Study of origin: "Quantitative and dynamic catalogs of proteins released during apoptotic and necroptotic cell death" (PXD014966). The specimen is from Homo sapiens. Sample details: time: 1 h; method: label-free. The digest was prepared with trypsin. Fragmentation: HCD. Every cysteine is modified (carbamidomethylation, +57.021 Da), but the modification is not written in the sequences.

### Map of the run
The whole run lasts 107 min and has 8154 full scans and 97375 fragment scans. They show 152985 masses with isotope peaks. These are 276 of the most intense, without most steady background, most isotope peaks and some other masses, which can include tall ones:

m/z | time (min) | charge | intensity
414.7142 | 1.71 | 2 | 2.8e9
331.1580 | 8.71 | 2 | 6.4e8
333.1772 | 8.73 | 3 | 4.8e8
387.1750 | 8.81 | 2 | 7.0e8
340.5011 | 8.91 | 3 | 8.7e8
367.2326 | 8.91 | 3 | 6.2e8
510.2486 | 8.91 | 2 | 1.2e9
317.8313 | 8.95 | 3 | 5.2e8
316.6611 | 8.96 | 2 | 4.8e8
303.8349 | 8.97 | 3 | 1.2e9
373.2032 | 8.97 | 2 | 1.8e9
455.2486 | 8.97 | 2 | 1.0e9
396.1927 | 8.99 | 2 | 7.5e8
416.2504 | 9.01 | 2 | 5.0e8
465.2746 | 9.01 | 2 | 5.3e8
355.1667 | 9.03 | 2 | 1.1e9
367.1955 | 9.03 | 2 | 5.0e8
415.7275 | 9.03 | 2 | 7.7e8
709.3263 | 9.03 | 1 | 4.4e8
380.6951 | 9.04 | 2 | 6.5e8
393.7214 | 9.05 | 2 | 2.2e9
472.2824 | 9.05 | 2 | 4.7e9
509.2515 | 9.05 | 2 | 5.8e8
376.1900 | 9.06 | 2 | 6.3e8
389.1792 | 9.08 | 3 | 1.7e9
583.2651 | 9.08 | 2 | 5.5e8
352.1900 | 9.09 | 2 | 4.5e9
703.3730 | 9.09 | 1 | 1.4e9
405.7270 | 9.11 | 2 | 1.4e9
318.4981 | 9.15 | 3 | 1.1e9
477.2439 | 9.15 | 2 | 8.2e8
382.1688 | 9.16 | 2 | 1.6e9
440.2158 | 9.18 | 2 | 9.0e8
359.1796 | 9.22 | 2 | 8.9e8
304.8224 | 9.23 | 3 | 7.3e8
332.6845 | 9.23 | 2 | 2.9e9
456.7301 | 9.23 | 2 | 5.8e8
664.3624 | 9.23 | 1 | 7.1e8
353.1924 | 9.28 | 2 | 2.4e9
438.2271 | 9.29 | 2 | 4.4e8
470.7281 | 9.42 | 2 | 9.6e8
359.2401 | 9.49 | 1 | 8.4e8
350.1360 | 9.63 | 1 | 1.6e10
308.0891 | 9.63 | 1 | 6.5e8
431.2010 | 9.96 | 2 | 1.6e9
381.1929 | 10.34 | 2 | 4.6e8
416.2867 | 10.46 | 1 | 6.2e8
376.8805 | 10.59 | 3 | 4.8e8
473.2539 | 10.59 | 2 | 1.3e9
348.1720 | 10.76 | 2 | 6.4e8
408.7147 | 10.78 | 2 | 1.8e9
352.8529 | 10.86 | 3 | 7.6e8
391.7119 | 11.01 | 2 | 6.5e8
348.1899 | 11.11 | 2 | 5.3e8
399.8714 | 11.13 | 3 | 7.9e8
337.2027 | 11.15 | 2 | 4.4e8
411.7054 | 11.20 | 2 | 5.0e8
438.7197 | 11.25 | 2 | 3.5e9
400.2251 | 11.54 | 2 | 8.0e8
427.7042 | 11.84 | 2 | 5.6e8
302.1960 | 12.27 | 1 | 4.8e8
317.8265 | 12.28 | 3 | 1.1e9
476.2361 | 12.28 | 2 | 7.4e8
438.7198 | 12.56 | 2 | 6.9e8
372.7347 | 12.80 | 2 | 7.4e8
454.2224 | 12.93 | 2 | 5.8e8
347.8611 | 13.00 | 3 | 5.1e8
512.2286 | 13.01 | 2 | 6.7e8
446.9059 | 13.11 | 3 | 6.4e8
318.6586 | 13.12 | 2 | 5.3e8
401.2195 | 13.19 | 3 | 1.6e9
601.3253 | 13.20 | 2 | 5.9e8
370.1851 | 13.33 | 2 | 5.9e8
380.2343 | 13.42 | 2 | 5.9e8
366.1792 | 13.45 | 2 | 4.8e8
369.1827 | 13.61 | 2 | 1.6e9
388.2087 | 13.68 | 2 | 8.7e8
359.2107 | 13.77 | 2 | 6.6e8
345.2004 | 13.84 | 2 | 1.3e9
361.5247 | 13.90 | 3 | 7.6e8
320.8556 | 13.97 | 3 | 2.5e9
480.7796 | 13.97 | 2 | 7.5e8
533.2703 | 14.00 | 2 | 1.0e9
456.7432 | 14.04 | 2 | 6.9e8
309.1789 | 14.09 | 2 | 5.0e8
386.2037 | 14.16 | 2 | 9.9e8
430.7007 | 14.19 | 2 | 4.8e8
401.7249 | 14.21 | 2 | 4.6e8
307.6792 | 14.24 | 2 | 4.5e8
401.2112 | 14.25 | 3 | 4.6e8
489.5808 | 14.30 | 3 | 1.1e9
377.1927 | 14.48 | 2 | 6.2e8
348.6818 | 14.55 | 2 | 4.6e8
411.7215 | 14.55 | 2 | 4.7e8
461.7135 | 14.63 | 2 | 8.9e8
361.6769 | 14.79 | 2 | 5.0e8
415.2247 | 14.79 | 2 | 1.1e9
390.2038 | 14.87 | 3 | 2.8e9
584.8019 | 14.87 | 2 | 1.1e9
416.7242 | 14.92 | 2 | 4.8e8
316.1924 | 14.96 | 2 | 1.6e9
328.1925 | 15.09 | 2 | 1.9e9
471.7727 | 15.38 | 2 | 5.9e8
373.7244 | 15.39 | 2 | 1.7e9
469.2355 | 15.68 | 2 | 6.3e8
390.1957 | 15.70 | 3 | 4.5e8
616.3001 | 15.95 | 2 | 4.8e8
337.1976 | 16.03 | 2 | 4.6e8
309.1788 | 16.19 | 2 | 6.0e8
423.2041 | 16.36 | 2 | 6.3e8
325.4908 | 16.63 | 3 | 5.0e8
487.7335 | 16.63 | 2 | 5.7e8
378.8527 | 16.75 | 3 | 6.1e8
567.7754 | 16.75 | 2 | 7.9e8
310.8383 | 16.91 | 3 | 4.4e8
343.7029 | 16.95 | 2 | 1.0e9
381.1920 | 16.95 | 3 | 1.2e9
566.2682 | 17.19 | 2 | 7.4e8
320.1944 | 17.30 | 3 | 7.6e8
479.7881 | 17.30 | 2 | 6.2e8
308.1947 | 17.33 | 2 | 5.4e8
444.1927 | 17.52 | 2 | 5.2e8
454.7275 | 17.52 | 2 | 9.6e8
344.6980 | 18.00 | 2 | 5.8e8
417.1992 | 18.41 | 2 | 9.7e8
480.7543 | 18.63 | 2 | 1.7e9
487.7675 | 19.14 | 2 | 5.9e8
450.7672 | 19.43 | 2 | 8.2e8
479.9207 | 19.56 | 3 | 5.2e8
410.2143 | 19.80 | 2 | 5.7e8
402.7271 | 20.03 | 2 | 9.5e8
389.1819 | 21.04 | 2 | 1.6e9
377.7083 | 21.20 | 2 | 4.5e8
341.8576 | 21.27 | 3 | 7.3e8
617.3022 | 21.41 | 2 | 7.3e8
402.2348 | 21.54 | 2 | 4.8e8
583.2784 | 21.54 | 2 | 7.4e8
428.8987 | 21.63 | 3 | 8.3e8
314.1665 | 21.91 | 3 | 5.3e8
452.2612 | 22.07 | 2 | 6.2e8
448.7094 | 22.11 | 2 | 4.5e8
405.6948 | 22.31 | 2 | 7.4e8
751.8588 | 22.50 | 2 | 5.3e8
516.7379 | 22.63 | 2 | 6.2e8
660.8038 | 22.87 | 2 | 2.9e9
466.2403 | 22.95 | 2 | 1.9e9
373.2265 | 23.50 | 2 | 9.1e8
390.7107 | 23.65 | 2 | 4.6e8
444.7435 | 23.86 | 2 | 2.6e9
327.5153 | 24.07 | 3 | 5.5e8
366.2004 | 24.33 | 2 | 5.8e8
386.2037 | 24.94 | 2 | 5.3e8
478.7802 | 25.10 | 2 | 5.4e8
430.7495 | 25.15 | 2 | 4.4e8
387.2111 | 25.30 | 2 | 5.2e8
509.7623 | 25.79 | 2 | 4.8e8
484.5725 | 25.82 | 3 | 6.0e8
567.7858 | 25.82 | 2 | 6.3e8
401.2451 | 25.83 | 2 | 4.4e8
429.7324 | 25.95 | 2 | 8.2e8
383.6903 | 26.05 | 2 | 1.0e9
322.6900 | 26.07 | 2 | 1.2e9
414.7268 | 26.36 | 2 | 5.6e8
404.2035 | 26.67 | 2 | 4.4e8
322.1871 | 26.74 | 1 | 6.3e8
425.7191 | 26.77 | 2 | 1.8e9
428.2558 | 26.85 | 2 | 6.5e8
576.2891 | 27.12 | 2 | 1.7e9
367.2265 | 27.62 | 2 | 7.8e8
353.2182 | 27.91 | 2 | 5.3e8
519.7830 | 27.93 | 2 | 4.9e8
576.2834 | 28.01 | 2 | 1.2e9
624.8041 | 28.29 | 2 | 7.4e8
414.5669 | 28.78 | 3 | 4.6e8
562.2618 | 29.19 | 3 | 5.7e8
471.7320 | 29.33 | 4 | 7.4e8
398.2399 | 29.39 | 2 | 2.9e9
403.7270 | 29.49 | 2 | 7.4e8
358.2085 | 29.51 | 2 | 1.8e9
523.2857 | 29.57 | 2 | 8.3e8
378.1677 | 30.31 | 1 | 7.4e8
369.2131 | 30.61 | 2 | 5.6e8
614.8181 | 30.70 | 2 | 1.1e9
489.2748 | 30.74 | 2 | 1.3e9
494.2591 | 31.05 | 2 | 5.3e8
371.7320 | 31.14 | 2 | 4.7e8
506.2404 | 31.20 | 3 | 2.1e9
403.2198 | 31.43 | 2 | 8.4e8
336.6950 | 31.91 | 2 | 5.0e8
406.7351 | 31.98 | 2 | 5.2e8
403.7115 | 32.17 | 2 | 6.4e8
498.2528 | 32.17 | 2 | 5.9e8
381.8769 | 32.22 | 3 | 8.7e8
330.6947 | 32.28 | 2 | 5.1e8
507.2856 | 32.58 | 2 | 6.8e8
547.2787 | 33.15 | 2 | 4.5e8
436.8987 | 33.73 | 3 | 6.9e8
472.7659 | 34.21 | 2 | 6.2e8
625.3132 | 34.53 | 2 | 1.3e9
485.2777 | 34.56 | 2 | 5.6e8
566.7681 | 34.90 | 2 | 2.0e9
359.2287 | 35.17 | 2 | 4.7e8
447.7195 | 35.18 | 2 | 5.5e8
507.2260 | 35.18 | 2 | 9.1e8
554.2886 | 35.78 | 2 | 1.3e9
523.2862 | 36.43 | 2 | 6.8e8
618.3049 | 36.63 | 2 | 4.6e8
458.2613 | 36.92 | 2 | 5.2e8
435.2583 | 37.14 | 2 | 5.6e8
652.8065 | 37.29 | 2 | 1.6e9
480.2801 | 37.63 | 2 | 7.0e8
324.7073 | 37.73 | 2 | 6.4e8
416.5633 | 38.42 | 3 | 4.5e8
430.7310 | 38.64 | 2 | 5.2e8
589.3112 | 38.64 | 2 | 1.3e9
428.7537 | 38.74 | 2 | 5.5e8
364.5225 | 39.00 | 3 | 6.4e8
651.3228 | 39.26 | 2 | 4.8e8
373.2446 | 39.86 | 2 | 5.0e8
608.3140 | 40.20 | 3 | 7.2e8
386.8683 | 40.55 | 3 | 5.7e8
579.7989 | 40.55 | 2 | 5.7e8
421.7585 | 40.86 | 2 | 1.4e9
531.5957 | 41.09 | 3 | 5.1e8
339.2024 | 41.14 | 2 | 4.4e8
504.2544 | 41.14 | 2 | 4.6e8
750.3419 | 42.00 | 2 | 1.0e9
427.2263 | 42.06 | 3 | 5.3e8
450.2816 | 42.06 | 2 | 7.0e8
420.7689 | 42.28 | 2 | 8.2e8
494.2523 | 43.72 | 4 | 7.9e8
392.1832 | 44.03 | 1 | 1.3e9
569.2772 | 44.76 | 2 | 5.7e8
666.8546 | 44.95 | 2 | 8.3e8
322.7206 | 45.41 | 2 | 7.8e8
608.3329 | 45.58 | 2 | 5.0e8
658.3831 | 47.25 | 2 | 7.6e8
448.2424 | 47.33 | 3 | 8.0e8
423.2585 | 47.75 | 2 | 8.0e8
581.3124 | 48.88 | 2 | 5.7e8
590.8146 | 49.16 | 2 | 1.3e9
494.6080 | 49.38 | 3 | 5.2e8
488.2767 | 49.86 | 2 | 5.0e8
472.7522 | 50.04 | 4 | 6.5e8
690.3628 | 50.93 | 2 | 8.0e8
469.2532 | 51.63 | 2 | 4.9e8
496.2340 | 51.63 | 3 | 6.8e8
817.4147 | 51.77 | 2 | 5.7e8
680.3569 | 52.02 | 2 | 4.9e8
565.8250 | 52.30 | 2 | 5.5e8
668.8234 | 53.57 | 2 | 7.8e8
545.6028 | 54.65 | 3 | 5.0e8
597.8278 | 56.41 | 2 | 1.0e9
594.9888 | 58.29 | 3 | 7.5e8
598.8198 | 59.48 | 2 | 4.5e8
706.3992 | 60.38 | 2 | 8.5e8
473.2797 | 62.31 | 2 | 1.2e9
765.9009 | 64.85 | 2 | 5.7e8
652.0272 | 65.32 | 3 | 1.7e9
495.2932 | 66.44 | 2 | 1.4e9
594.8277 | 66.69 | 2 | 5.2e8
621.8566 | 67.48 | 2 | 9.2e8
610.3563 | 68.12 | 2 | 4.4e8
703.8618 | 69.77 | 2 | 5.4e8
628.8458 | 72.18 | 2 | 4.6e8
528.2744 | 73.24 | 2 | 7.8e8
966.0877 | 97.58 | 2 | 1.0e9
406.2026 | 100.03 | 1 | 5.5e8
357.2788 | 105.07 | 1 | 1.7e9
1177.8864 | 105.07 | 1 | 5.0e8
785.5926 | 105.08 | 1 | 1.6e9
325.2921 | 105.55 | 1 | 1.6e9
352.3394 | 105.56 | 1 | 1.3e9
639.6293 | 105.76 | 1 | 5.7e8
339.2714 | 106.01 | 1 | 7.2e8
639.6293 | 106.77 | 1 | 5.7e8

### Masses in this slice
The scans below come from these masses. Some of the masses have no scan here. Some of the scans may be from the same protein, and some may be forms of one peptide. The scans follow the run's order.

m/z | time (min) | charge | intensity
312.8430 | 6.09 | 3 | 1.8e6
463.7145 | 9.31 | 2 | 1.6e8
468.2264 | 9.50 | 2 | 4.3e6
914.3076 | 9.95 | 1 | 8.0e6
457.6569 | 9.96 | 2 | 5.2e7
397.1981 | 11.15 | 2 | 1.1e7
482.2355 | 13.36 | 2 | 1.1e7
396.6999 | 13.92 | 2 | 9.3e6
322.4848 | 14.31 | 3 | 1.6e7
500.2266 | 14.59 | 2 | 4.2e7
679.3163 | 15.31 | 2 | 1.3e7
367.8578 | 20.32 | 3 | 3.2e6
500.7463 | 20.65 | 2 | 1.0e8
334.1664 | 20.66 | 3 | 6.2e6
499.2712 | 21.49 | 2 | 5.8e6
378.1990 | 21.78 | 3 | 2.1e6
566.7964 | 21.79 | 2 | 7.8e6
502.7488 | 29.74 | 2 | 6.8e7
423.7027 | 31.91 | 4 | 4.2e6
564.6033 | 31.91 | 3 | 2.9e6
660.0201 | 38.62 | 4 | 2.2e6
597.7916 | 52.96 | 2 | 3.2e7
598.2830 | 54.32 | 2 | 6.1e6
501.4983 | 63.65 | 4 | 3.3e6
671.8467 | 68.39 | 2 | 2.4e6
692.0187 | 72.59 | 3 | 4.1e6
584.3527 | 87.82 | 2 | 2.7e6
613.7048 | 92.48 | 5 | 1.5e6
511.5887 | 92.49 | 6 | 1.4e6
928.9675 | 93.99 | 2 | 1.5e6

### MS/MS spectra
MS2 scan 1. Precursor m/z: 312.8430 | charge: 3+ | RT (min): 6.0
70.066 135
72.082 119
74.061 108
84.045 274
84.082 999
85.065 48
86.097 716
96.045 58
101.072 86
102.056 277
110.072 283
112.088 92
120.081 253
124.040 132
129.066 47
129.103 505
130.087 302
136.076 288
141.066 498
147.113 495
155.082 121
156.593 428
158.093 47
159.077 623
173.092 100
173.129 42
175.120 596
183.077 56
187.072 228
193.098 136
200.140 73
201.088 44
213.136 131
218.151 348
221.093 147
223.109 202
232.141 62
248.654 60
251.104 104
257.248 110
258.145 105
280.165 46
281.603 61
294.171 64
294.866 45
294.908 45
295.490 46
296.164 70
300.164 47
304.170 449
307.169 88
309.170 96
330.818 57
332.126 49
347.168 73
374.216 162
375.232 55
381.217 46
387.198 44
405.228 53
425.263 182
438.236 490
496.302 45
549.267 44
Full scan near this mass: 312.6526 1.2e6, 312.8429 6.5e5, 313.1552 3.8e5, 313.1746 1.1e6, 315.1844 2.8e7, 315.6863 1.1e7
Peptide: KKEEFQK (0.60)
From: Protein ERGIC-53 (LMAN1, P49257), if the peptide is right
Ions assigned: 74.061: y1 2+ | 84.045: imm E-H2O | 84.082: imm K-NH3 | 101.072: imm Q | 102.056: imm E | 120.081: imm F | 129.103: b2 2+ | 130.087: y1-NH3 | 147.113: y1 | 258.145: b4 2+ | 307.169: prec-NH3 3+ | 387.198: b6-NH3 2+

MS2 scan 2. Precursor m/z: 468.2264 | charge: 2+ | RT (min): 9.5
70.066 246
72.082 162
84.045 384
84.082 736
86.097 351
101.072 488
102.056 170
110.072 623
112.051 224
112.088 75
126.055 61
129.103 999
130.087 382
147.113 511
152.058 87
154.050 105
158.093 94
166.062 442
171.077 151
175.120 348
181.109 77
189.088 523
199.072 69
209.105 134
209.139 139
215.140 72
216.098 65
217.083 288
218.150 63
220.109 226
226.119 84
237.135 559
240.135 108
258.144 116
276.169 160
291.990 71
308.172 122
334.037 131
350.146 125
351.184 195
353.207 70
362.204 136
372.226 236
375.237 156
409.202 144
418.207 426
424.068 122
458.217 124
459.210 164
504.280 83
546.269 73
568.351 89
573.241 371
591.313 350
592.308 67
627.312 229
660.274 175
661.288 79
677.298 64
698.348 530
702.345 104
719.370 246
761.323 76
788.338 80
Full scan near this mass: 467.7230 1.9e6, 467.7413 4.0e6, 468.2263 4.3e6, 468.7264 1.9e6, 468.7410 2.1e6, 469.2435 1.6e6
Peptide: SQ[+0.9840]QSEVTR (0.98)
From: SH3 domain-binding glutamic acid-rich-like protein 3 (SH3BGRL3, Q9H299)
Ions assigned: 72.082: imm V | 84.045: imm E-H2O | 101.072: imm Q | 102.056: imm E | 112.088: imm R-NH3 | 158.093: y1-NH3 | 175.120: y1 | 189.088: a2 | 199.072: b2-H2O | 217.083: b2 | 276.169: y2 | 351.184: y6-H2O 2+ | 375.237: y3 | 504.280: y4 | 591.313: y5 | 702.345: y6-NH3 | 719.370: y6

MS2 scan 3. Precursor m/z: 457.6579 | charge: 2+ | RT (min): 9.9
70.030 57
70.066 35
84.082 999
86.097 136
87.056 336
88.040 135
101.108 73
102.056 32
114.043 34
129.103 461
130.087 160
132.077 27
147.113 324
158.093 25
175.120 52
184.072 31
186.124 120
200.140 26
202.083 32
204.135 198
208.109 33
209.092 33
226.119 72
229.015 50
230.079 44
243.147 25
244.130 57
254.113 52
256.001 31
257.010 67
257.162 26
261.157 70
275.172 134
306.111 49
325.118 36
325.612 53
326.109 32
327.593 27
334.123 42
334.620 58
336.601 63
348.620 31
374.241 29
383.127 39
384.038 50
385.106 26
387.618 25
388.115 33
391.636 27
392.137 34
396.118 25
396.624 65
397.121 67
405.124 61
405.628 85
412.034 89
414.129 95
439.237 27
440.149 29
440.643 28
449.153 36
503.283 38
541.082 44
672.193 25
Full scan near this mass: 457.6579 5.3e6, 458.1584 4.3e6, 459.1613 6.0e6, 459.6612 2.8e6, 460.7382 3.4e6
Peptide: NDEELNK and an iron(III) ion in place of three protons (+52.911 Da), position not fixed by the fragments (0.90)
From: Histone H2AX (H2AX, P16104) (or a close relative)
Ions assigned: 84.082: imm K-NH3 | 86.097: imm L/I | 87.056: a1 | 88.040: imm D | 101.108: imm K | 102.056: imm E | 129.103: y1-H2O | 130.087: y1-NH3 | 147.113: y1 | 202.083: a2 | 230.079: b2 | 243.147: y2-H2O | 244.130: y2-NH3 | 261.157: y2 | 334.123: y5-H2O 2+ | 374.241: y3 | 384.038: a3 | 391.636: y6-H2O 2+ | 412.034: b3 | 503.283: y4 | 541.082: b4

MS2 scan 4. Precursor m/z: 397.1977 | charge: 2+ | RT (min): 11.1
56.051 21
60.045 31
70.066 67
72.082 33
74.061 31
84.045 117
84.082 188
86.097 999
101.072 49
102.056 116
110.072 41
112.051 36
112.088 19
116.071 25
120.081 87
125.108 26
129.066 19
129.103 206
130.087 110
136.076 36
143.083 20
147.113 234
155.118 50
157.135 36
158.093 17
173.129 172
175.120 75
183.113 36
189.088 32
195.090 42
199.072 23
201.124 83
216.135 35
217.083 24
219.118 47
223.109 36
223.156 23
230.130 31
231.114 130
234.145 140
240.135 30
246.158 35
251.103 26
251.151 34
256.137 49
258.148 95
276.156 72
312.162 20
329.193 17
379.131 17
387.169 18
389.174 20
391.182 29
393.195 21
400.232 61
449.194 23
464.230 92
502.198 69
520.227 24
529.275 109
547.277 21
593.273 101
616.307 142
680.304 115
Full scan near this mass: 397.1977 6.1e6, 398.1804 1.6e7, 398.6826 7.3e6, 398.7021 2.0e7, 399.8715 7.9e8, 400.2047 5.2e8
Peptide: LSEAM[+15.9949]AR (0.99)
From: DNA replication licensing factor MCM6 (MCM6, Q14566)
Ions assigned: 60.045: imm S | 84.045: imm E-H2O | 86.097: imm L/I | 102.056: imm E | 112.088: imm R-NH3 | 158.093: y1-NH3 | 173.129: a2 | 175.120: y1 | 183.113: b2-H2O | 201.124: b2 | 246.158: y2 | 329.193: y3-CH4SO | 393.195: y3 | 400.232: y4-CH4SO | 464.230: y4 | 529.275: y5-CH4SO | 593.273: y5 | 616.307: y6-CH4SO | 680.304: y6

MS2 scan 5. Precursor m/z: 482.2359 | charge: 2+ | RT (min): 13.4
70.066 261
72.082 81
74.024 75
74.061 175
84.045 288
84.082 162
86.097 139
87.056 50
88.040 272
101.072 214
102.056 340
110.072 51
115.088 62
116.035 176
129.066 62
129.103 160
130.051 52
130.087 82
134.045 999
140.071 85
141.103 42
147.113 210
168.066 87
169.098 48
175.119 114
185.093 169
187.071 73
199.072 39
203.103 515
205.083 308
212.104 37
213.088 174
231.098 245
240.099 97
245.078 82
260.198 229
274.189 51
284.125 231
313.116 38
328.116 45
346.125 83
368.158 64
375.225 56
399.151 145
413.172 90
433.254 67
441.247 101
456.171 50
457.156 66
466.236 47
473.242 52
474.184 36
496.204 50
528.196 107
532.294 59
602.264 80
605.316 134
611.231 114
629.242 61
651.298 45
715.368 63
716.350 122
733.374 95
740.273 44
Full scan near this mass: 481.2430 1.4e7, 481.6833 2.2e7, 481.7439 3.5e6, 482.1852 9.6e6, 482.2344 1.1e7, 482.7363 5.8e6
Peptide: TEQTEDLK (0.99)
From: Serine/threonine-protein phosphatase CPPED1 (CPPED1, Q9BRF8)
Ions assigned: 74.061: a1 | 84.045: imm E-H2O | 84.082: imm K-NH3 | 86.097: imm L/I | 88.040: imm D | 101.072: imm Q | 102.056: imm E | 129.103: y1-H2O | 130.087: y1-NH3 | 147.113: y1 | 203.103: a2 | 213.088: b2-H2O | 231.098: b2 | 260.198: y2 | 328.116: TED-H2O internal | 346.125: TED internal | 375.225: y3 | 474.184: QTED internal | 605.316: y5 | 715.368: y6-H2O | 716.350: y6-NH3 | 733.374: y6
Apparently also in the isolation window: DPADETEAD (2+, m/z 481.68): 134.045: y1 | 205.083: y2 | 284.125: b3 | 399.151: b4 | 528.196: b5 | 629.242: b6

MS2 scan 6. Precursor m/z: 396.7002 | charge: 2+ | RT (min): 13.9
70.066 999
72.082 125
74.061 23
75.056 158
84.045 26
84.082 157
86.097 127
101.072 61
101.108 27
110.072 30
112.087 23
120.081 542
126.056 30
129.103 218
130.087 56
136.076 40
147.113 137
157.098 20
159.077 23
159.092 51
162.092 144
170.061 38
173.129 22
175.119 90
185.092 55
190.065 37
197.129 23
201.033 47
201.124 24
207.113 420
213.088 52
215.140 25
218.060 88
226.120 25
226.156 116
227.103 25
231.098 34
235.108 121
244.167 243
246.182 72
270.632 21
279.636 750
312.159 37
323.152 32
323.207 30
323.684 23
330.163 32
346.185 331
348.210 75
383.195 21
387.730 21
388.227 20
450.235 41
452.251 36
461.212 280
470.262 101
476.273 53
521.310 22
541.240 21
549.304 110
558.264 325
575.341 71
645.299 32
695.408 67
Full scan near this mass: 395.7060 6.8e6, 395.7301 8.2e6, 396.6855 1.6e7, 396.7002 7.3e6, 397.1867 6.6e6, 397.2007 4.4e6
Peptide: GCVTEVK (0.90)
From: Cathepsin S (CTSS, P25774)
Ions assigned: 72.082: imm V | 74.061: imm T | 84.045: imm E-H2O | 84.082: imm K-NH3 | 101.108: imm K | 129.103: y1-H2O | 130.087: y1-NH3 | 147.113: y1 | 190.065: a2 | 218.060: b2 | 246.182: y2 | 476.273: y4 | 575.341: y5
Apparently also in the isolation window: FSPDGNR (2+, m/z 396.69): 175.119: y1 | 235.108: b2 | 346.185: y3 | 461.212: y4 | 558.264: y5 | 645.299: y6

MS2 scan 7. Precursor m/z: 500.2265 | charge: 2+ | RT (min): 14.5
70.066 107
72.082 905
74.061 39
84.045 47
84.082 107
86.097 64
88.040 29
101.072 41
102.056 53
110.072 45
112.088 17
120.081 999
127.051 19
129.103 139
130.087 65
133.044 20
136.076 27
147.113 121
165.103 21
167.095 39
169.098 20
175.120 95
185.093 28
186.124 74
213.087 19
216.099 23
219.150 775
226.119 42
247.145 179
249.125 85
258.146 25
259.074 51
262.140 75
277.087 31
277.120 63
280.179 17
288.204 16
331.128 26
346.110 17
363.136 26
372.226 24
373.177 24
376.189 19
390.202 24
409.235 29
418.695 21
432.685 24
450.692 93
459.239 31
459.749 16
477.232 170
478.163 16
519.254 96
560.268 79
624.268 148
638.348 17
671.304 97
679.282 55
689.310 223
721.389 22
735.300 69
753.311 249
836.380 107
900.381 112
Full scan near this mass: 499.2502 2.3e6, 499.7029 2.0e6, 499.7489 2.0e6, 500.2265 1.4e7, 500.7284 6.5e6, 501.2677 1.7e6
Peptide: VFEM[+15.9949]SQDK (0.99)
From: DNA replication licensing factor MCM6 (MCM6, Q14566)
Ions assigned: 72.082: imm V | 84.045: imm E-H2O | 84.082: imm K-NH3 | 88.040: imm D | 101.072: imm Q | 102.056: imm E | 120.081: imm F | 129.103: y1-H2O | 130.087: y1-NH3 | 147.113: y1 | 216.099: SQ internal | 219.150: a2 | 247.145: b2 | 249.125: FE-CO internal | 259.074: EM[+15.9949]-H2O internal | 262.140: y2 | 277.087: EM[+15.9949] internal | 277.120: FE internal | 331.128: SQD internal | 363.136: M[+15.9949]SQ internal | 373.177: y3-NH3 | 376.189: b3 | 390.202: y3 | 418.695: y7-CH4SO 2+ | 450.692: y7 2+ | 477.232: y4 | 478.163: M[+15.9949]SQD internal | 560.268: y5-CH4SO | 624.268: y5 | 689.310: y6-CH4SO | 735.300: y6-H2O | 753.311: y6 | 836.380: y7-CH4SO | 900.381: y7

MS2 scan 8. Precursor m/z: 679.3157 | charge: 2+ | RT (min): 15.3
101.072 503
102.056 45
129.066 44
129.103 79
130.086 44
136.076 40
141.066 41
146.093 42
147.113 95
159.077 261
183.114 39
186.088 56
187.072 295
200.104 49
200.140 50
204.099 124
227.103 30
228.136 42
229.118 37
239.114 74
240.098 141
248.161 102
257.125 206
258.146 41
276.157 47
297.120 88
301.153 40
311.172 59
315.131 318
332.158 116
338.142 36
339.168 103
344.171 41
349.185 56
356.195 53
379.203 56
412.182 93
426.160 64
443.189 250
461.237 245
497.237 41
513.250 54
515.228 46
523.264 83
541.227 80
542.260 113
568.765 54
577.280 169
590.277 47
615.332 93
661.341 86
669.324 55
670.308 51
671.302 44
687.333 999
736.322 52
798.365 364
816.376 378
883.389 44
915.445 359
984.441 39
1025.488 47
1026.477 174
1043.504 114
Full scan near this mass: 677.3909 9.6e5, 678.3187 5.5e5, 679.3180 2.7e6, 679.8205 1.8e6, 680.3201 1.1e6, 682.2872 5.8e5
Peptide: DAQQVEPEGQEK (0.99)
From: Protein PRRC2C (PRRC2C, Q9Y520)
Ions assigned: 101.072: imm Q | 102.056: imm E | 129.103: y1-H2O | 130.086: y1-NH3 | 147.113: y1 | 159.077: a2 | 186.088: GQ internal | 187.072: b2 | 200.104: AQ internal | 200.140: QV-CO internal | 227.103: EP internal | 228.136: QV internal | 229.118: VE internal | 257.125: QQ internal | 258.146: y2-H2O | 276.157: y2 | 297.120: b3-H2O | 315.131: b3 | 344.171: y6 2+ | 356.195: QQV internal | 412.182: PEGQ internal | 426.160: b4-NH3 | 443.189: b4 | 461.237: y4 | 513.250: y9-H2O 2+ | 541.227: PEGQE internal | 542.260: b5 | 577.280: y10-H2O 2+ | 590.277: y5 | 669.324: y6-H2O | 670.308: prec-H2O 2+ | 671.302: b6 | 687.333: y6 | 798.365: y7-H2O | 816.376: y7 | 915.445: y8 | 1025.488: y9-H2O | 1026.477: y9-NH3 | 1043.504: y9

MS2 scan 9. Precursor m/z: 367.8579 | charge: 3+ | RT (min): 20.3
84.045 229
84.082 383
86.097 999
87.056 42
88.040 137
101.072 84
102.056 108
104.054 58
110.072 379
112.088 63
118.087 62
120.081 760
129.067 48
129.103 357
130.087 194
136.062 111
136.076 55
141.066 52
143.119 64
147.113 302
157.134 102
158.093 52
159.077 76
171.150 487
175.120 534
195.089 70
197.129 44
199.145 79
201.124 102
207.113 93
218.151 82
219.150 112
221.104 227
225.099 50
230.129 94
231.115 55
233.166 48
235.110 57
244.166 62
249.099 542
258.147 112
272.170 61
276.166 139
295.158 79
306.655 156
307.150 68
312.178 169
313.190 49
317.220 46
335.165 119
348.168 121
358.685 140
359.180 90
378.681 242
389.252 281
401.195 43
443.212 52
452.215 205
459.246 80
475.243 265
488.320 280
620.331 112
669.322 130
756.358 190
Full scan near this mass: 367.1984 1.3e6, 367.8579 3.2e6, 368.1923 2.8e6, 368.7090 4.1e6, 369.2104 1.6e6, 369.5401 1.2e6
Peptide: VVFSGHYHR (0.99)
From: Serine/threonine-protein phosphatase CPPED1 (CPPED1, Q9BRF8)
Ions assigned: 110.072: imm H | 112.088: imm R-NH3 | 120.081: imm F | 136.076: imm Y | 158.093: y1-NH3 | 171.150: a2 | 175.120: y1 | 199.145: b2 | 306.655: y4 2+ | 312.178: y2 | 335.165: y5 2+ | 378.681: y6 2+ | 443.212: y7-H2O 2+ | 452.215: y7 2+ | 475.243: y3 | 669.322: y5 | 756.358: y6

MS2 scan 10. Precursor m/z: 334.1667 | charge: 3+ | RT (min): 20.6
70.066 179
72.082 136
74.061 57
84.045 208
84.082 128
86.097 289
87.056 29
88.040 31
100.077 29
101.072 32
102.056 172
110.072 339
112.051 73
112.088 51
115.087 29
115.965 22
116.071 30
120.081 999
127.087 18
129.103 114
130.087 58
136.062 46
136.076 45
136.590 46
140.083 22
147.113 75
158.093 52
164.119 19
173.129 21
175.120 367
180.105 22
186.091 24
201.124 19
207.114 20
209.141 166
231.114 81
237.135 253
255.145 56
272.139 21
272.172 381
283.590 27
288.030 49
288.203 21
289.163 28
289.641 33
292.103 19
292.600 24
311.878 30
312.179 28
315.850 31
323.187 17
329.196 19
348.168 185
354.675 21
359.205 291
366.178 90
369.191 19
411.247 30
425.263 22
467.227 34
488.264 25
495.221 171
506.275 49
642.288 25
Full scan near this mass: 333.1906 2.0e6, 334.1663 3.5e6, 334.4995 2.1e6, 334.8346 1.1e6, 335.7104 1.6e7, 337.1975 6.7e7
Peptide: HVEEFSPR (0.99)
From: DNA replication licensing factor MCM6 (MCM6, Q14566)
Ions assigned: 70.066: imm P | 72.082: imm V | 84.045: imm E-H2O | 102.056: imm E | 110.072: imm H | 112.088: imm R-NH3 | 120.081: imm F | 136.590: y2 2+ | 158.093: y1-NH3 | 175.120: y1 | 180.105: y3 2+ | 209.141: a2 | 237.135: b2 | 255.145: y2-NH3 | 272.172: y2 | 348.168: b3-H2O | 359.205: y3 | 366.178: b3 | 467.227: a4 | 488.264: y4-H2O | 495.221: b4 | 506.275: y4 | 642.288: b5

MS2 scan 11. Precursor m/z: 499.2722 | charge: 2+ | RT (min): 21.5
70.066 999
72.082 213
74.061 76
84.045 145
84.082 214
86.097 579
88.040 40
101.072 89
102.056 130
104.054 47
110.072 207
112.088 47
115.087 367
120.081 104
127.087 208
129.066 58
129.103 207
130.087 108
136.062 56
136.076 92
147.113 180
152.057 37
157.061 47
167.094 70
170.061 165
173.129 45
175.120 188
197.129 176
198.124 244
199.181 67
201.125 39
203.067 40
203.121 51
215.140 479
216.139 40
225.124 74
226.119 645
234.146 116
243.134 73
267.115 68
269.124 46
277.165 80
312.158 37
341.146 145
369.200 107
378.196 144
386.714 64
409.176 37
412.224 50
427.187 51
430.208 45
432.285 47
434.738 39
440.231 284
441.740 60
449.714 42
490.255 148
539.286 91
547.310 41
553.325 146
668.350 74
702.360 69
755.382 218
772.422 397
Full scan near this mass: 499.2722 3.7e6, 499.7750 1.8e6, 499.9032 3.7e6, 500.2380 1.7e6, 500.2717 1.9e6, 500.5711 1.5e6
Peptide: PQPQDVVSK (0.90)
From: CCAAT/enhancer-binding protein zeta (CEBPZ, Q03701)
Ions assigned: 70.066: imm P | 72.082: imm V | 84.045: imm Q-NH3 | 84.082: imm K-NH3 | 88.040: imm D | 101.072: imm Q | 129.103: y1-H2O | 130.087: y1-NH3 | 147.113: y1 | 198.124: a2 | 226.119: b2 | 234.146: y2 | 341.146: PQD internal | 386.714: y7 2+ | 432.285: y4 | 441.740: y8-H2O 2+ | 539.286: PQDVV internal | 547.310: y5 | 772.422: y7

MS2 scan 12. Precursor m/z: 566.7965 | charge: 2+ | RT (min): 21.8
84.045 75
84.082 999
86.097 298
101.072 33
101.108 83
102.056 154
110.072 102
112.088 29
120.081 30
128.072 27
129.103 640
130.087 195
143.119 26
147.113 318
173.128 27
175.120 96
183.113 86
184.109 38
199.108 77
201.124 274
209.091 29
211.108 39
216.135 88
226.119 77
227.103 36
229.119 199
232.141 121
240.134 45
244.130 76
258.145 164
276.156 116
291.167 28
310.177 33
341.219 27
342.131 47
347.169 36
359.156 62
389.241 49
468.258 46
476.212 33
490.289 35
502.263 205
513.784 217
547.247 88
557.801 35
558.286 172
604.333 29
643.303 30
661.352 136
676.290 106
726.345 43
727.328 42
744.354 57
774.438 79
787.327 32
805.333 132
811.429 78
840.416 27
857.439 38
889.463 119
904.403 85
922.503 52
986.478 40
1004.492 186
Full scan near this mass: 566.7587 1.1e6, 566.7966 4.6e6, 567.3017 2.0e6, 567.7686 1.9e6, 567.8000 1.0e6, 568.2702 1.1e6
Peptide: KDDLGNTLEK (0.99)
From: a variant or close relative of Core histone macro-H2A.1 (MACROH2A1, O75367)
Ions assigned: 84.045: imm E-H2O | 84.082: imm K-NH3 | 86.097: imm L/I | 101.108: a1 | 102.056: imm E | 129.103: y1-H2O | 130.087: y1-NH3 | 147.113: y1 | 216.135: a2 | 226.119: b2-H2O | 227.103: b2-NH3 | 244.130: b2 | 258.145: y2-H2O | 276.156: y2 | 342.131: b3-NH3 | 359.156: b3 | 389.241: y3 | 490.289: y4 | 558.286: prec-NH3 2+ | 604.333: y5 | 643.303: b6 | 661.352: y6 | 726.345: b7-H2O | 727.328: b7-NH3 | 744.354: b7 | 774.438: y7 | 840.416: b8-NH3 | 857.439: b8 | 889.463: y8 | 986.478: b9 | 1004.492: y9

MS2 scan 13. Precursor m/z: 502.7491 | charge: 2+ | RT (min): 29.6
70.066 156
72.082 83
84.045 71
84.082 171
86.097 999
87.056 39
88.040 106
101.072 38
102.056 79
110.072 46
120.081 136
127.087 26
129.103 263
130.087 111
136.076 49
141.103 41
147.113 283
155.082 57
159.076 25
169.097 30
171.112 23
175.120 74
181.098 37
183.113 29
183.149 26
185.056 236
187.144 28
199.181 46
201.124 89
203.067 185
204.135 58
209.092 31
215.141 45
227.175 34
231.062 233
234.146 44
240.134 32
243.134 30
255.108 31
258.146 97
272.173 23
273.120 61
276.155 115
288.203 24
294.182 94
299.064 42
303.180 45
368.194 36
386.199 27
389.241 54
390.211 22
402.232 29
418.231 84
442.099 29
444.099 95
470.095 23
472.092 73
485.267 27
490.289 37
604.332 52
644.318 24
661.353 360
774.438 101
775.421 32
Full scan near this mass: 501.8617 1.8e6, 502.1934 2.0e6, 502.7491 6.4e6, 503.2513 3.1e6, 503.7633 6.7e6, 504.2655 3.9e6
Relative to scan 12, the neutral mass is about 128.09 Da lighter. Recurring here: that scan's y1, y2, y3, y4, y5, y6 and y7. Shifted by that mass: that scan's b3 to 231.062 (b2 here).
Peptide: DDLGNTLEK (0.99)
From: a variant or close relative of Core histone macro-H2A.1 (MACROH2A1, O75367)
Ions assigned: 84.045: imm E-H2O | 84.082: imm K-NH3 | 86.097: imm L/I | 87.056: imm N | 88.040: a1 | 102.056: imm E | 129.103: y1-H2O | 130.087: y1-NH3 | 147.113: y1 | 171.112: LG internal | 187.144: TL-CO internal | 203.067: a2 | 215.141: TL internal | 231.062: b2 | 243.134: LE internal | 255.108: GNT-H2O internal | 258.146: y2-H2O | 273.120: GNT internal | 276.155: y2 | 389.241: y3 | 490.289: y4 | 604.332: y5 | 661.353: y6 | 774.438: y7

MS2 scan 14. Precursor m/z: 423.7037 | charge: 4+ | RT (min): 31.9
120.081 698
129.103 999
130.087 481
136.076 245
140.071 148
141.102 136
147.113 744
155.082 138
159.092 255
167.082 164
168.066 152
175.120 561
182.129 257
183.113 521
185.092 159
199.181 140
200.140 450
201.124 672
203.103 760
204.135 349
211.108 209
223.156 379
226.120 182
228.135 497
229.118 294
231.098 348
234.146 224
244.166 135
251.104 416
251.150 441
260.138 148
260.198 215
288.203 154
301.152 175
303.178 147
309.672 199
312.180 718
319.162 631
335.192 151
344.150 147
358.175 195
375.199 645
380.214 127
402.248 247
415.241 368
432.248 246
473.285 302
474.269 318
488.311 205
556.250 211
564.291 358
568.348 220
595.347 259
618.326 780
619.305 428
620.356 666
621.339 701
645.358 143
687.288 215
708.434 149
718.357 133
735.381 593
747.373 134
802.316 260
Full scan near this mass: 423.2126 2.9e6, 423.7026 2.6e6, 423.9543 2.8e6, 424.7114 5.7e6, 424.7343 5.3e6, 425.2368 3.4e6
Peptide: LAHGGQVNLDMEDHR (0.90)
From: NSFL1 cofactor p47 (NSFL1C, Q9UNZ2)
Ions assigned: 175.120: y1 | 312.180: y2 | 344.150: y5 2+ | 556.250: y4 | 564.291: b6 | 687.288: y5 | 802.316: y6

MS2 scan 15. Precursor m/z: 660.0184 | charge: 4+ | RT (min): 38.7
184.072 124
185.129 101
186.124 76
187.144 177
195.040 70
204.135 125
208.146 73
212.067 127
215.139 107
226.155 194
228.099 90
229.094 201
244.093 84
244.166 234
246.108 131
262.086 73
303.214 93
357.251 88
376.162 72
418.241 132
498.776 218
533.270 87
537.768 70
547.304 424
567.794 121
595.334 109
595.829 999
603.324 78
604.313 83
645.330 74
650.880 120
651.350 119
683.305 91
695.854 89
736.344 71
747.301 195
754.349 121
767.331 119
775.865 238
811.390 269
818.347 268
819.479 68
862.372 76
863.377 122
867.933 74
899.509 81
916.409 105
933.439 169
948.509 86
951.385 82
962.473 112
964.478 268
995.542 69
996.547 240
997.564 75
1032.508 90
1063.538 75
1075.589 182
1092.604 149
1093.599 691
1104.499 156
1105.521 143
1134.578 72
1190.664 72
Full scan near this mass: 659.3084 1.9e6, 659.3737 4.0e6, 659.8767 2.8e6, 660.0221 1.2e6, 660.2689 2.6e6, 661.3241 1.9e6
Peptide: NNFTCVACHPTEDCIASGHM[+15.9949]DGK (0.90)
From: WD repeat-containing protein 75 (WDR75, Q8IWA0)
Ions assigned: 186.124: y2-H2O | 204.135: y2 | 212.067: b2-NH3 | 229.094: b2 | 376.162: b3 | 754.349: y8-CH4SO | 818.347: y8 | 951.385: y17 2+

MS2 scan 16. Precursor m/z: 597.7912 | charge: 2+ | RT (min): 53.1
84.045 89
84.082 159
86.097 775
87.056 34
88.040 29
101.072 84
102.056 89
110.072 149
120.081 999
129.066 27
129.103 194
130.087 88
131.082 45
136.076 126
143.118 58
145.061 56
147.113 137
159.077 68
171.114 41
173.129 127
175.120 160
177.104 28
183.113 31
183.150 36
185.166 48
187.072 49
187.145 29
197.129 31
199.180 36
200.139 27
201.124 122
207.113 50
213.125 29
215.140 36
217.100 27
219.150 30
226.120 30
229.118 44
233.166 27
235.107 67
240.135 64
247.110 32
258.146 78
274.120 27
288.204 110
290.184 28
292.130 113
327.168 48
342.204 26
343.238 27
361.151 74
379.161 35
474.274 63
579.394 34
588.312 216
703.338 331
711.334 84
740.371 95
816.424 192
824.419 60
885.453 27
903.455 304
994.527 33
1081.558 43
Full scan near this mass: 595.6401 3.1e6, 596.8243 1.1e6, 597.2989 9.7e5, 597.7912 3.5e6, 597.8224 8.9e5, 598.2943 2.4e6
Peptide: SGFSLDNGELR (0.99)
From: NSFL1 cofactor p47 (NSFL1C, Q9UNZ2)
Ions assigned: 84.045: imm E-H2O | 86.097: imm L/I | 87.056: imm N | 88.040: imm D | 102.056: imm E | 120.081: imm F | 145.061: b2 | 159.077: GE-CO internal | 173.129: SL-CO internal | 175.120: y1 | 183.113: SL-H2O internal | 187.072: GE internal | 201.124: SL internal | 207.113: FS-CO internal | 217.100: FS-H2O internal | 229.118: LD internal | 235.107: FS internal | 274.120: b3-H2O | 288.204: y2 | 292.130: b3 | 361.151: b4-H2O | 379.161: b4 | 588.312: y5 | 703.338: y6 | 816.424: y7 | 885.453: y8-H2O | 903.455: y8

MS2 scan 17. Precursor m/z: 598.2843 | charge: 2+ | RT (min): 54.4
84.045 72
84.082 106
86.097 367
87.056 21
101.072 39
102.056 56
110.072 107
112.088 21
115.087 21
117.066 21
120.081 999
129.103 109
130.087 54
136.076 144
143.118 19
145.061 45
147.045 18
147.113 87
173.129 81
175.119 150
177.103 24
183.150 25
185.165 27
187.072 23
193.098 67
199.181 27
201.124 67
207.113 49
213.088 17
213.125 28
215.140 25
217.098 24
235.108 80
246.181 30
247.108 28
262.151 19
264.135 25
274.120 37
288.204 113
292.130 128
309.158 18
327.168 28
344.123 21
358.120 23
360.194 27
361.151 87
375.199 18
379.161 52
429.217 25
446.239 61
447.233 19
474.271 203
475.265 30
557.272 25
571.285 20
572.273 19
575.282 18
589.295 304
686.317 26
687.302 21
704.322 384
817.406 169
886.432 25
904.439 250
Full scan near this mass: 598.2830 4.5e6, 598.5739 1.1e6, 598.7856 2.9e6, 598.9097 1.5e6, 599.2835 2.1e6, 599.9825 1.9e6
Compared with scan 16, the neutral mass is about 0.99 Da heavier. Recurring here: scan 16's b2, b3, b4, y1 and y2. Shifted by that mass: that scan's y5 to 589.295, y6 to 704.322, y7 to 817.406, y8 to 904.439.
Peptide: SGFSLDN[+0.9840]GELR (0.99)
From: NSFL1 cofactor p47 (NSFL1C, Q9UNZ2)
Ions assigned: 84.045: imm E-H2O | 86.097: imm L/I | 102.056: imm E | 112.088: imm R-NH3 | 117.066: a2 | 120.081: imm F | 145.061: b2 | 173.129: SL-CO internal | 175.119: y1 | 187.072: GE internal | 201.124: SL internal | 207.113: FS-CO internal | 217.098: FS-H2O internal | 235.108: FS internal | 264.135: a3 | 274.120: b3-H2O | 288.204: y2 | 292.130: b3 | 361.151: b4-H2O | 379.161: b4 | 474.271: y4 | 571.285: y5-H2O | 572.273: y5-NH3 | 589.295: y5 | 686.317: y6-H2O | 687.302: y6-NH3 | 704.322: y6 | 817.406: y7 | 886.432: y8-H2O | 904.439: y8

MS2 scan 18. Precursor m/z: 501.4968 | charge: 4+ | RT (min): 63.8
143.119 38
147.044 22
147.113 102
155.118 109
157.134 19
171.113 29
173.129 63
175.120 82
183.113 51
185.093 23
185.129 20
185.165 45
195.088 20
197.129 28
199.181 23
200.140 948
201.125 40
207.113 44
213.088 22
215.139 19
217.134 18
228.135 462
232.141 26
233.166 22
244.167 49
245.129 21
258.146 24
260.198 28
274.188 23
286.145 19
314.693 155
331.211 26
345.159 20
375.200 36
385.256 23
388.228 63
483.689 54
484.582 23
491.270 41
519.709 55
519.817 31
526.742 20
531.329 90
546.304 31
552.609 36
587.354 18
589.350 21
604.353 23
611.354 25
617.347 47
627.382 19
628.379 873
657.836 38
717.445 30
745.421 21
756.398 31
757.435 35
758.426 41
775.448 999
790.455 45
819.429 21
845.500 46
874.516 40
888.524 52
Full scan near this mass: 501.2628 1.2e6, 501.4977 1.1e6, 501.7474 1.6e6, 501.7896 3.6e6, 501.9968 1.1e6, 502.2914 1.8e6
Peptide: M[+15.9949]SIFGHSMGGHGALICALK (0.75); else MSIFGHSM[+15.9949]GGHGALICALK (0.15)
These differ only in where the modification sits.
From: S-formylglutathione hydrolase (ESD, P10768)
Ions assigned (first sequence): 147.113: y1 | 260.198: y2 | 345.159: b6 2+ | 484.582: y14 3+ | 491.270: y4 | 552.609: y16 3+ | 604.353: y5 | 657.836: y13 2+ | 717.445: y6 | 845.500: y8

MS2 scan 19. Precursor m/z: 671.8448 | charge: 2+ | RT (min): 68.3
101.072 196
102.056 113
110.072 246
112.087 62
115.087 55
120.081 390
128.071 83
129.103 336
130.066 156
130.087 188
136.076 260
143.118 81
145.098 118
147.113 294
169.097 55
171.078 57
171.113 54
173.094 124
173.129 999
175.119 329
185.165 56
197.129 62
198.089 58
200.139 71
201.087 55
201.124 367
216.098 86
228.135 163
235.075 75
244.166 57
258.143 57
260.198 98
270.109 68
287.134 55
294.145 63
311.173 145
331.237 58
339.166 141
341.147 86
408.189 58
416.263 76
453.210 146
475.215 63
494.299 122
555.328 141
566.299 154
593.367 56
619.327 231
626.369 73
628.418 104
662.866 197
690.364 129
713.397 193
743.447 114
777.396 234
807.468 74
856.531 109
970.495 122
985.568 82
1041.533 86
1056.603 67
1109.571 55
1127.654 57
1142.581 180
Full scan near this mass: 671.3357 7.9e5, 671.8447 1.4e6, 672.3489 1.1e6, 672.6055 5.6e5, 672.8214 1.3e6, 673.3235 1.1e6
Peptide: [-17.0265]-QNINLSAPIM[+15.9949]SR (0.99)
From: DNA replication licensing factor MCM6 (MCM6, Q14566)
Ions assigned: 101.072: imm Q | 112.087: imm R-NH3 | 175.119: y1 | 198.089: a2 | 311.173: a3 | 339.166: b3 | 453.210: b4 | 555.328: y5-CH4SO | 566.299: b5 | 619.327: y5 | 626.369: y6-CH4SO | 690.364: y6 | 713.397: y7-CH4SO | 777.396: y7

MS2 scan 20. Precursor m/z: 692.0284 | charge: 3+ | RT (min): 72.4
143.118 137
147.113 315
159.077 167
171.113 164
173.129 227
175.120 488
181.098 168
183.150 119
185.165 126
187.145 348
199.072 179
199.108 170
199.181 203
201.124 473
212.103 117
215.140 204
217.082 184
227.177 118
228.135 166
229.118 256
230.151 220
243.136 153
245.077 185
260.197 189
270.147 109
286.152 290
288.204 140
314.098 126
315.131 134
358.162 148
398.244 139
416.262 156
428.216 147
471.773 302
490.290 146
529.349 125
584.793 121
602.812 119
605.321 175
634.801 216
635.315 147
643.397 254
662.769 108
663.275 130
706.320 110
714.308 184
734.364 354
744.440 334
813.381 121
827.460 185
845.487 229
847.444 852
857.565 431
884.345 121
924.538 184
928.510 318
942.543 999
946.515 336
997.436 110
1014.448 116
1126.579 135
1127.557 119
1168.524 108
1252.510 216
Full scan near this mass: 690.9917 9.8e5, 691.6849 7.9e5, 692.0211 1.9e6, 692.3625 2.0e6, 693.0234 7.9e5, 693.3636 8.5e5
Peptide: ASSSILIDESEPTTNIQIR (0.99)
From: NSFL1 cofactor p47 (NSFL1C, Q9UNZ2)
Ions assigned: 159.077: b2 | 175.120: y1 | 288.204: y2 | 315.131: b4-H2O | 358.162: IDE internal | 416.262: y3 | 428.216: b5-H2O | 471.773: y8 2+ | 529.349: y4 | 643.397: y5 | 744.440: y6 | 845.487: y7 | 924.538: y8-H2O | 942.543: y8
Apparently also in the isolation window: VENQENVSNLVIEDTELK (3+, m/z 691.68): 147.113: y1 | 229.118: b2 | 260.197: y2 | 490.290: y4 | 605.321: y5 | 714.308: b6 | 734.364: y6 | 813.381: b7 | 847.444: y7 | 946.515: y8 | 1014.448: b9

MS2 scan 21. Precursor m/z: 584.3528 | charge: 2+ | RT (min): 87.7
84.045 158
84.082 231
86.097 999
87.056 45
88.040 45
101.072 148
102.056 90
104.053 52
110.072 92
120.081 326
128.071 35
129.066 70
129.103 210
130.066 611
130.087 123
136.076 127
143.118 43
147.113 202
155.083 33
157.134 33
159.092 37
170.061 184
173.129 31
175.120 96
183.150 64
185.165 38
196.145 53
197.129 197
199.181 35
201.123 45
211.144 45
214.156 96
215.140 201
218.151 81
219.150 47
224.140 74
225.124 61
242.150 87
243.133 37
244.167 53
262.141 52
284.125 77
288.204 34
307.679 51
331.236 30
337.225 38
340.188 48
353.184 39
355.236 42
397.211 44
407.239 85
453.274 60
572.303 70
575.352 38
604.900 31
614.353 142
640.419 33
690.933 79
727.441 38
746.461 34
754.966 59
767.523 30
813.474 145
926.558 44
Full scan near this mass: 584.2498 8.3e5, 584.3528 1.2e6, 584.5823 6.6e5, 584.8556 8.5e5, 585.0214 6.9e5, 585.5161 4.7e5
Peptide: QLLPLELVDK (0.55)
From: U6 snRNA-associated Sm-like protein LSm5 (LSM5, Q9Y4Y9), if the peptide is right
Ions assigned: 84.045: imm E-H2O | 84.082: imm K-NH3 | 86.097: imm L/I | 88.040: imm D | 101.072: a1 | 102.056: imm E | 129.103: y1-H2O | 130.087: y1-NH3 | 147.113: y1 | 214.156: a2 | 224.140: b2-H2O | 225.124: b2-NH3 | 242.150: b2 | 262.141: y2 | 337.225: b3-H2O | 340.188: PLE internal | 355.236: b3 | 407.239: y7 2+ | 453.274: LPLE internal | 575.352: prec-H2O 2+ | 813.474: y7 | 926.558: y8

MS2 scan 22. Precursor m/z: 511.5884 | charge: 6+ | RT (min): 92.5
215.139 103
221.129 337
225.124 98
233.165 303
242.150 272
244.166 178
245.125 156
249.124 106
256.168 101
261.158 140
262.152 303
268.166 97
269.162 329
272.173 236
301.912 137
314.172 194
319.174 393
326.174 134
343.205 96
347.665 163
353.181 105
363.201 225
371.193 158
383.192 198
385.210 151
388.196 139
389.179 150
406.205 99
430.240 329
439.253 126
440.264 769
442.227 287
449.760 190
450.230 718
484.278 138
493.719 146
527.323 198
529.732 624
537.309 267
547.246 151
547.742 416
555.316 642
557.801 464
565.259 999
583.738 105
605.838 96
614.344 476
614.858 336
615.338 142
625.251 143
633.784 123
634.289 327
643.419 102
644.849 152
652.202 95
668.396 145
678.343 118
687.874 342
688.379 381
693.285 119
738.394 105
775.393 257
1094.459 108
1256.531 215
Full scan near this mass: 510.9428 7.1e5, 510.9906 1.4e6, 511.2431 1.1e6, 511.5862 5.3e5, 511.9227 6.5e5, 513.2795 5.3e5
Peptide: LQEGYDHSYYFIATFITDHIRHHAK selected as M+2 (0.90)
From: S-formylglutathione hydrolase (ESD, P10768)
Ions assigned: 225.124: b2-NH3 | 242.150: b2 | 353.181: b3-H2O | 371.193: b3 | 449.760: y7 2+ | 557.801: y9 2+ | 614.344: y10 2+ | 687.874: y11 2+ | 688.379: y11 2+ M+1 | 693.285: b11-H2O 2+ | 738.394: y12 2+ | 1256.531: b10

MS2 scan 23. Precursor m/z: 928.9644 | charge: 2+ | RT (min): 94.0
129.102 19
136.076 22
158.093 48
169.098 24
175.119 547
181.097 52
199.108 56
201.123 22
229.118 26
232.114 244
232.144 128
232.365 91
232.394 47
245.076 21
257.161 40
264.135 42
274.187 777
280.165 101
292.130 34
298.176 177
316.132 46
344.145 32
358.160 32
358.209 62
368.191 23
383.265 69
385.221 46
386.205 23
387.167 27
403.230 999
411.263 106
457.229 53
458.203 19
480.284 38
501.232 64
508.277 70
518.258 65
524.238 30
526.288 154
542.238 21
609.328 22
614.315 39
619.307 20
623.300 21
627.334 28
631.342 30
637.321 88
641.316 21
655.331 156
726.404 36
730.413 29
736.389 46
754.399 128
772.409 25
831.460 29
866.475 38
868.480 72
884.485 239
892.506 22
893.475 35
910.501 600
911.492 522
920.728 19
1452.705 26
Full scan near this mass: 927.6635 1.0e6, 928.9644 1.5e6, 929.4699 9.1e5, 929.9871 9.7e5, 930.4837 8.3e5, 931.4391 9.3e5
Peptide: unidentified

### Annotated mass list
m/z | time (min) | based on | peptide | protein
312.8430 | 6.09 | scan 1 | KKEEFQK (uncertain) | LMAN1, if the peptide is right
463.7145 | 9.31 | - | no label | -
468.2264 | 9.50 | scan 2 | SQ[+0.9840]QSEVTR | SH3BGRL3
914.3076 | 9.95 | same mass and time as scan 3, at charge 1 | NDEELNK and an iron(III) ion in place of three protons (+52.911 Da), position not fixed by the fragments | H2AX (or a close relative)
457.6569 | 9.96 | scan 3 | NDEELNK, carrying an iron(III) ion in place of three protons (+52.911 Da) at an undetermined site | H2AX (or a close relative)
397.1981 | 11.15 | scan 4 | LSEAM[+15.9949]AR | MCM6
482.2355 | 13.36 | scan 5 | TEQTEDLK | CPPED1
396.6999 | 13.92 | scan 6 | GCVTEVK | CTSS
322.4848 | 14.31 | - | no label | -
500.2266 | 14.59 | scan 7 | VFEM[+15.9949]SQDK | MCM6
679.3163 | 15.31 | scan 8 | DAQQVEPEGQEK | PRRC2C
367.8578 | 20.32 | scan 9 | VVFSGHYHR | CPPED1
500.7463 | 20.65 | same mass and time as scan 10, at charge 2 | HVEEFSPR | MCM6
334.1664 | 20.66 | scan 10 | HVEEFSPR | MCM6
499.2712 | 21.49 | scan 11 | PQPQDVVSK | CEBPZ
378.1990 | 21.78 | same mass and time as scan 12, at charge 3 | KDDLGNTLEK | a variant or close relative of MACROH2A1
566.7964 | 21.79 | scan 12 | KDDLGNTLEK | a variant or close relative of MACROH2A1
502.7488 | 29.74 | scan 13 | DDLGNTLEK | a variant or close relative of MACROH2A1
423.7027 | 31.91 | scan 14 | LAHGGQVNLDMEDHR | NSFL1C
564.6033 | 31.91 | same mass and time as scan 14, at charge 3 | LAHGGQVNLDMEDHR | NSFL1C
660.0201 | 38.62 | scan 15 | NNFTCVACHPTEDCIASGHM[+15.9949]DGK | WDR75
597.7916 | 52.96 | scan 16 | SGFSLDNGELR | NSFL1C
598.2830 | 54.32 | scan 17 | SGFSLDN[+0.9840]GELR | NSFL1C
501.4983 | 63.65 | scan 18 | M[+15.9949]SIFGHSMGGHGALICALK (site uncertain) | ESD
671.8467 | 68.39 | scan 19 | [-17.0265]-QNINLSAPIM[+15.9949]SR | MCM6
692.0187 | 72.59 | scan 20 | ASSSILIDESEPTTNIQIR | NSFL1C
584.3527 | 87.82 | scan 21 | QLLPLELVDK (uncertain) | LSM5, if the peptide is right
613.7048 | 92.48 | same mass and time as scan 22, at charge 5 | LQEGYDHSYYFIATFITDHIRHHAK selected as M+2 | ESD
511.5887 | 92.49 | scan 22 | LQEGYDHSYYFIATFITDHIRHHAK selected as M+2 | ESD
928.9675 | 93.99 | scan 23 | no label | -

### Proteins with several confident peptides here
- Scans 4, 7, 10 and 19: 4 peptides of DNA replication licensing factor MCM6 (MCM6, Q14566). These scans cover residues 337-344, 408-415, 518-529 and 627-633 of its 821 residues.
- Scans 5 and 9: 2 peptides of Serine/threonine-protein phosphatase CPPED1 (CPPED1, Q9BRF8). These scans cover residues 102-109 and 242-250 of its 314 residues.
- Scans 12 and 13: 2 peptides of Core histone macro-H2A.1 (MACROH2A1, O75367) or of its close relatives.
- Scans 14, 16, 17 and 20: 3 peptides of NSFL1 cofactor p47 (NSFL1C, Q9UNZ2). These scans cover residues 189-199, 225-239 and 283-301 of its 370 residues.
- Scans 18 and 22: 2 peptides of S-formylglutathione hydrolase (ESD, P10768). These scans cover residues 143-161 and 254-278 of its 282 residues.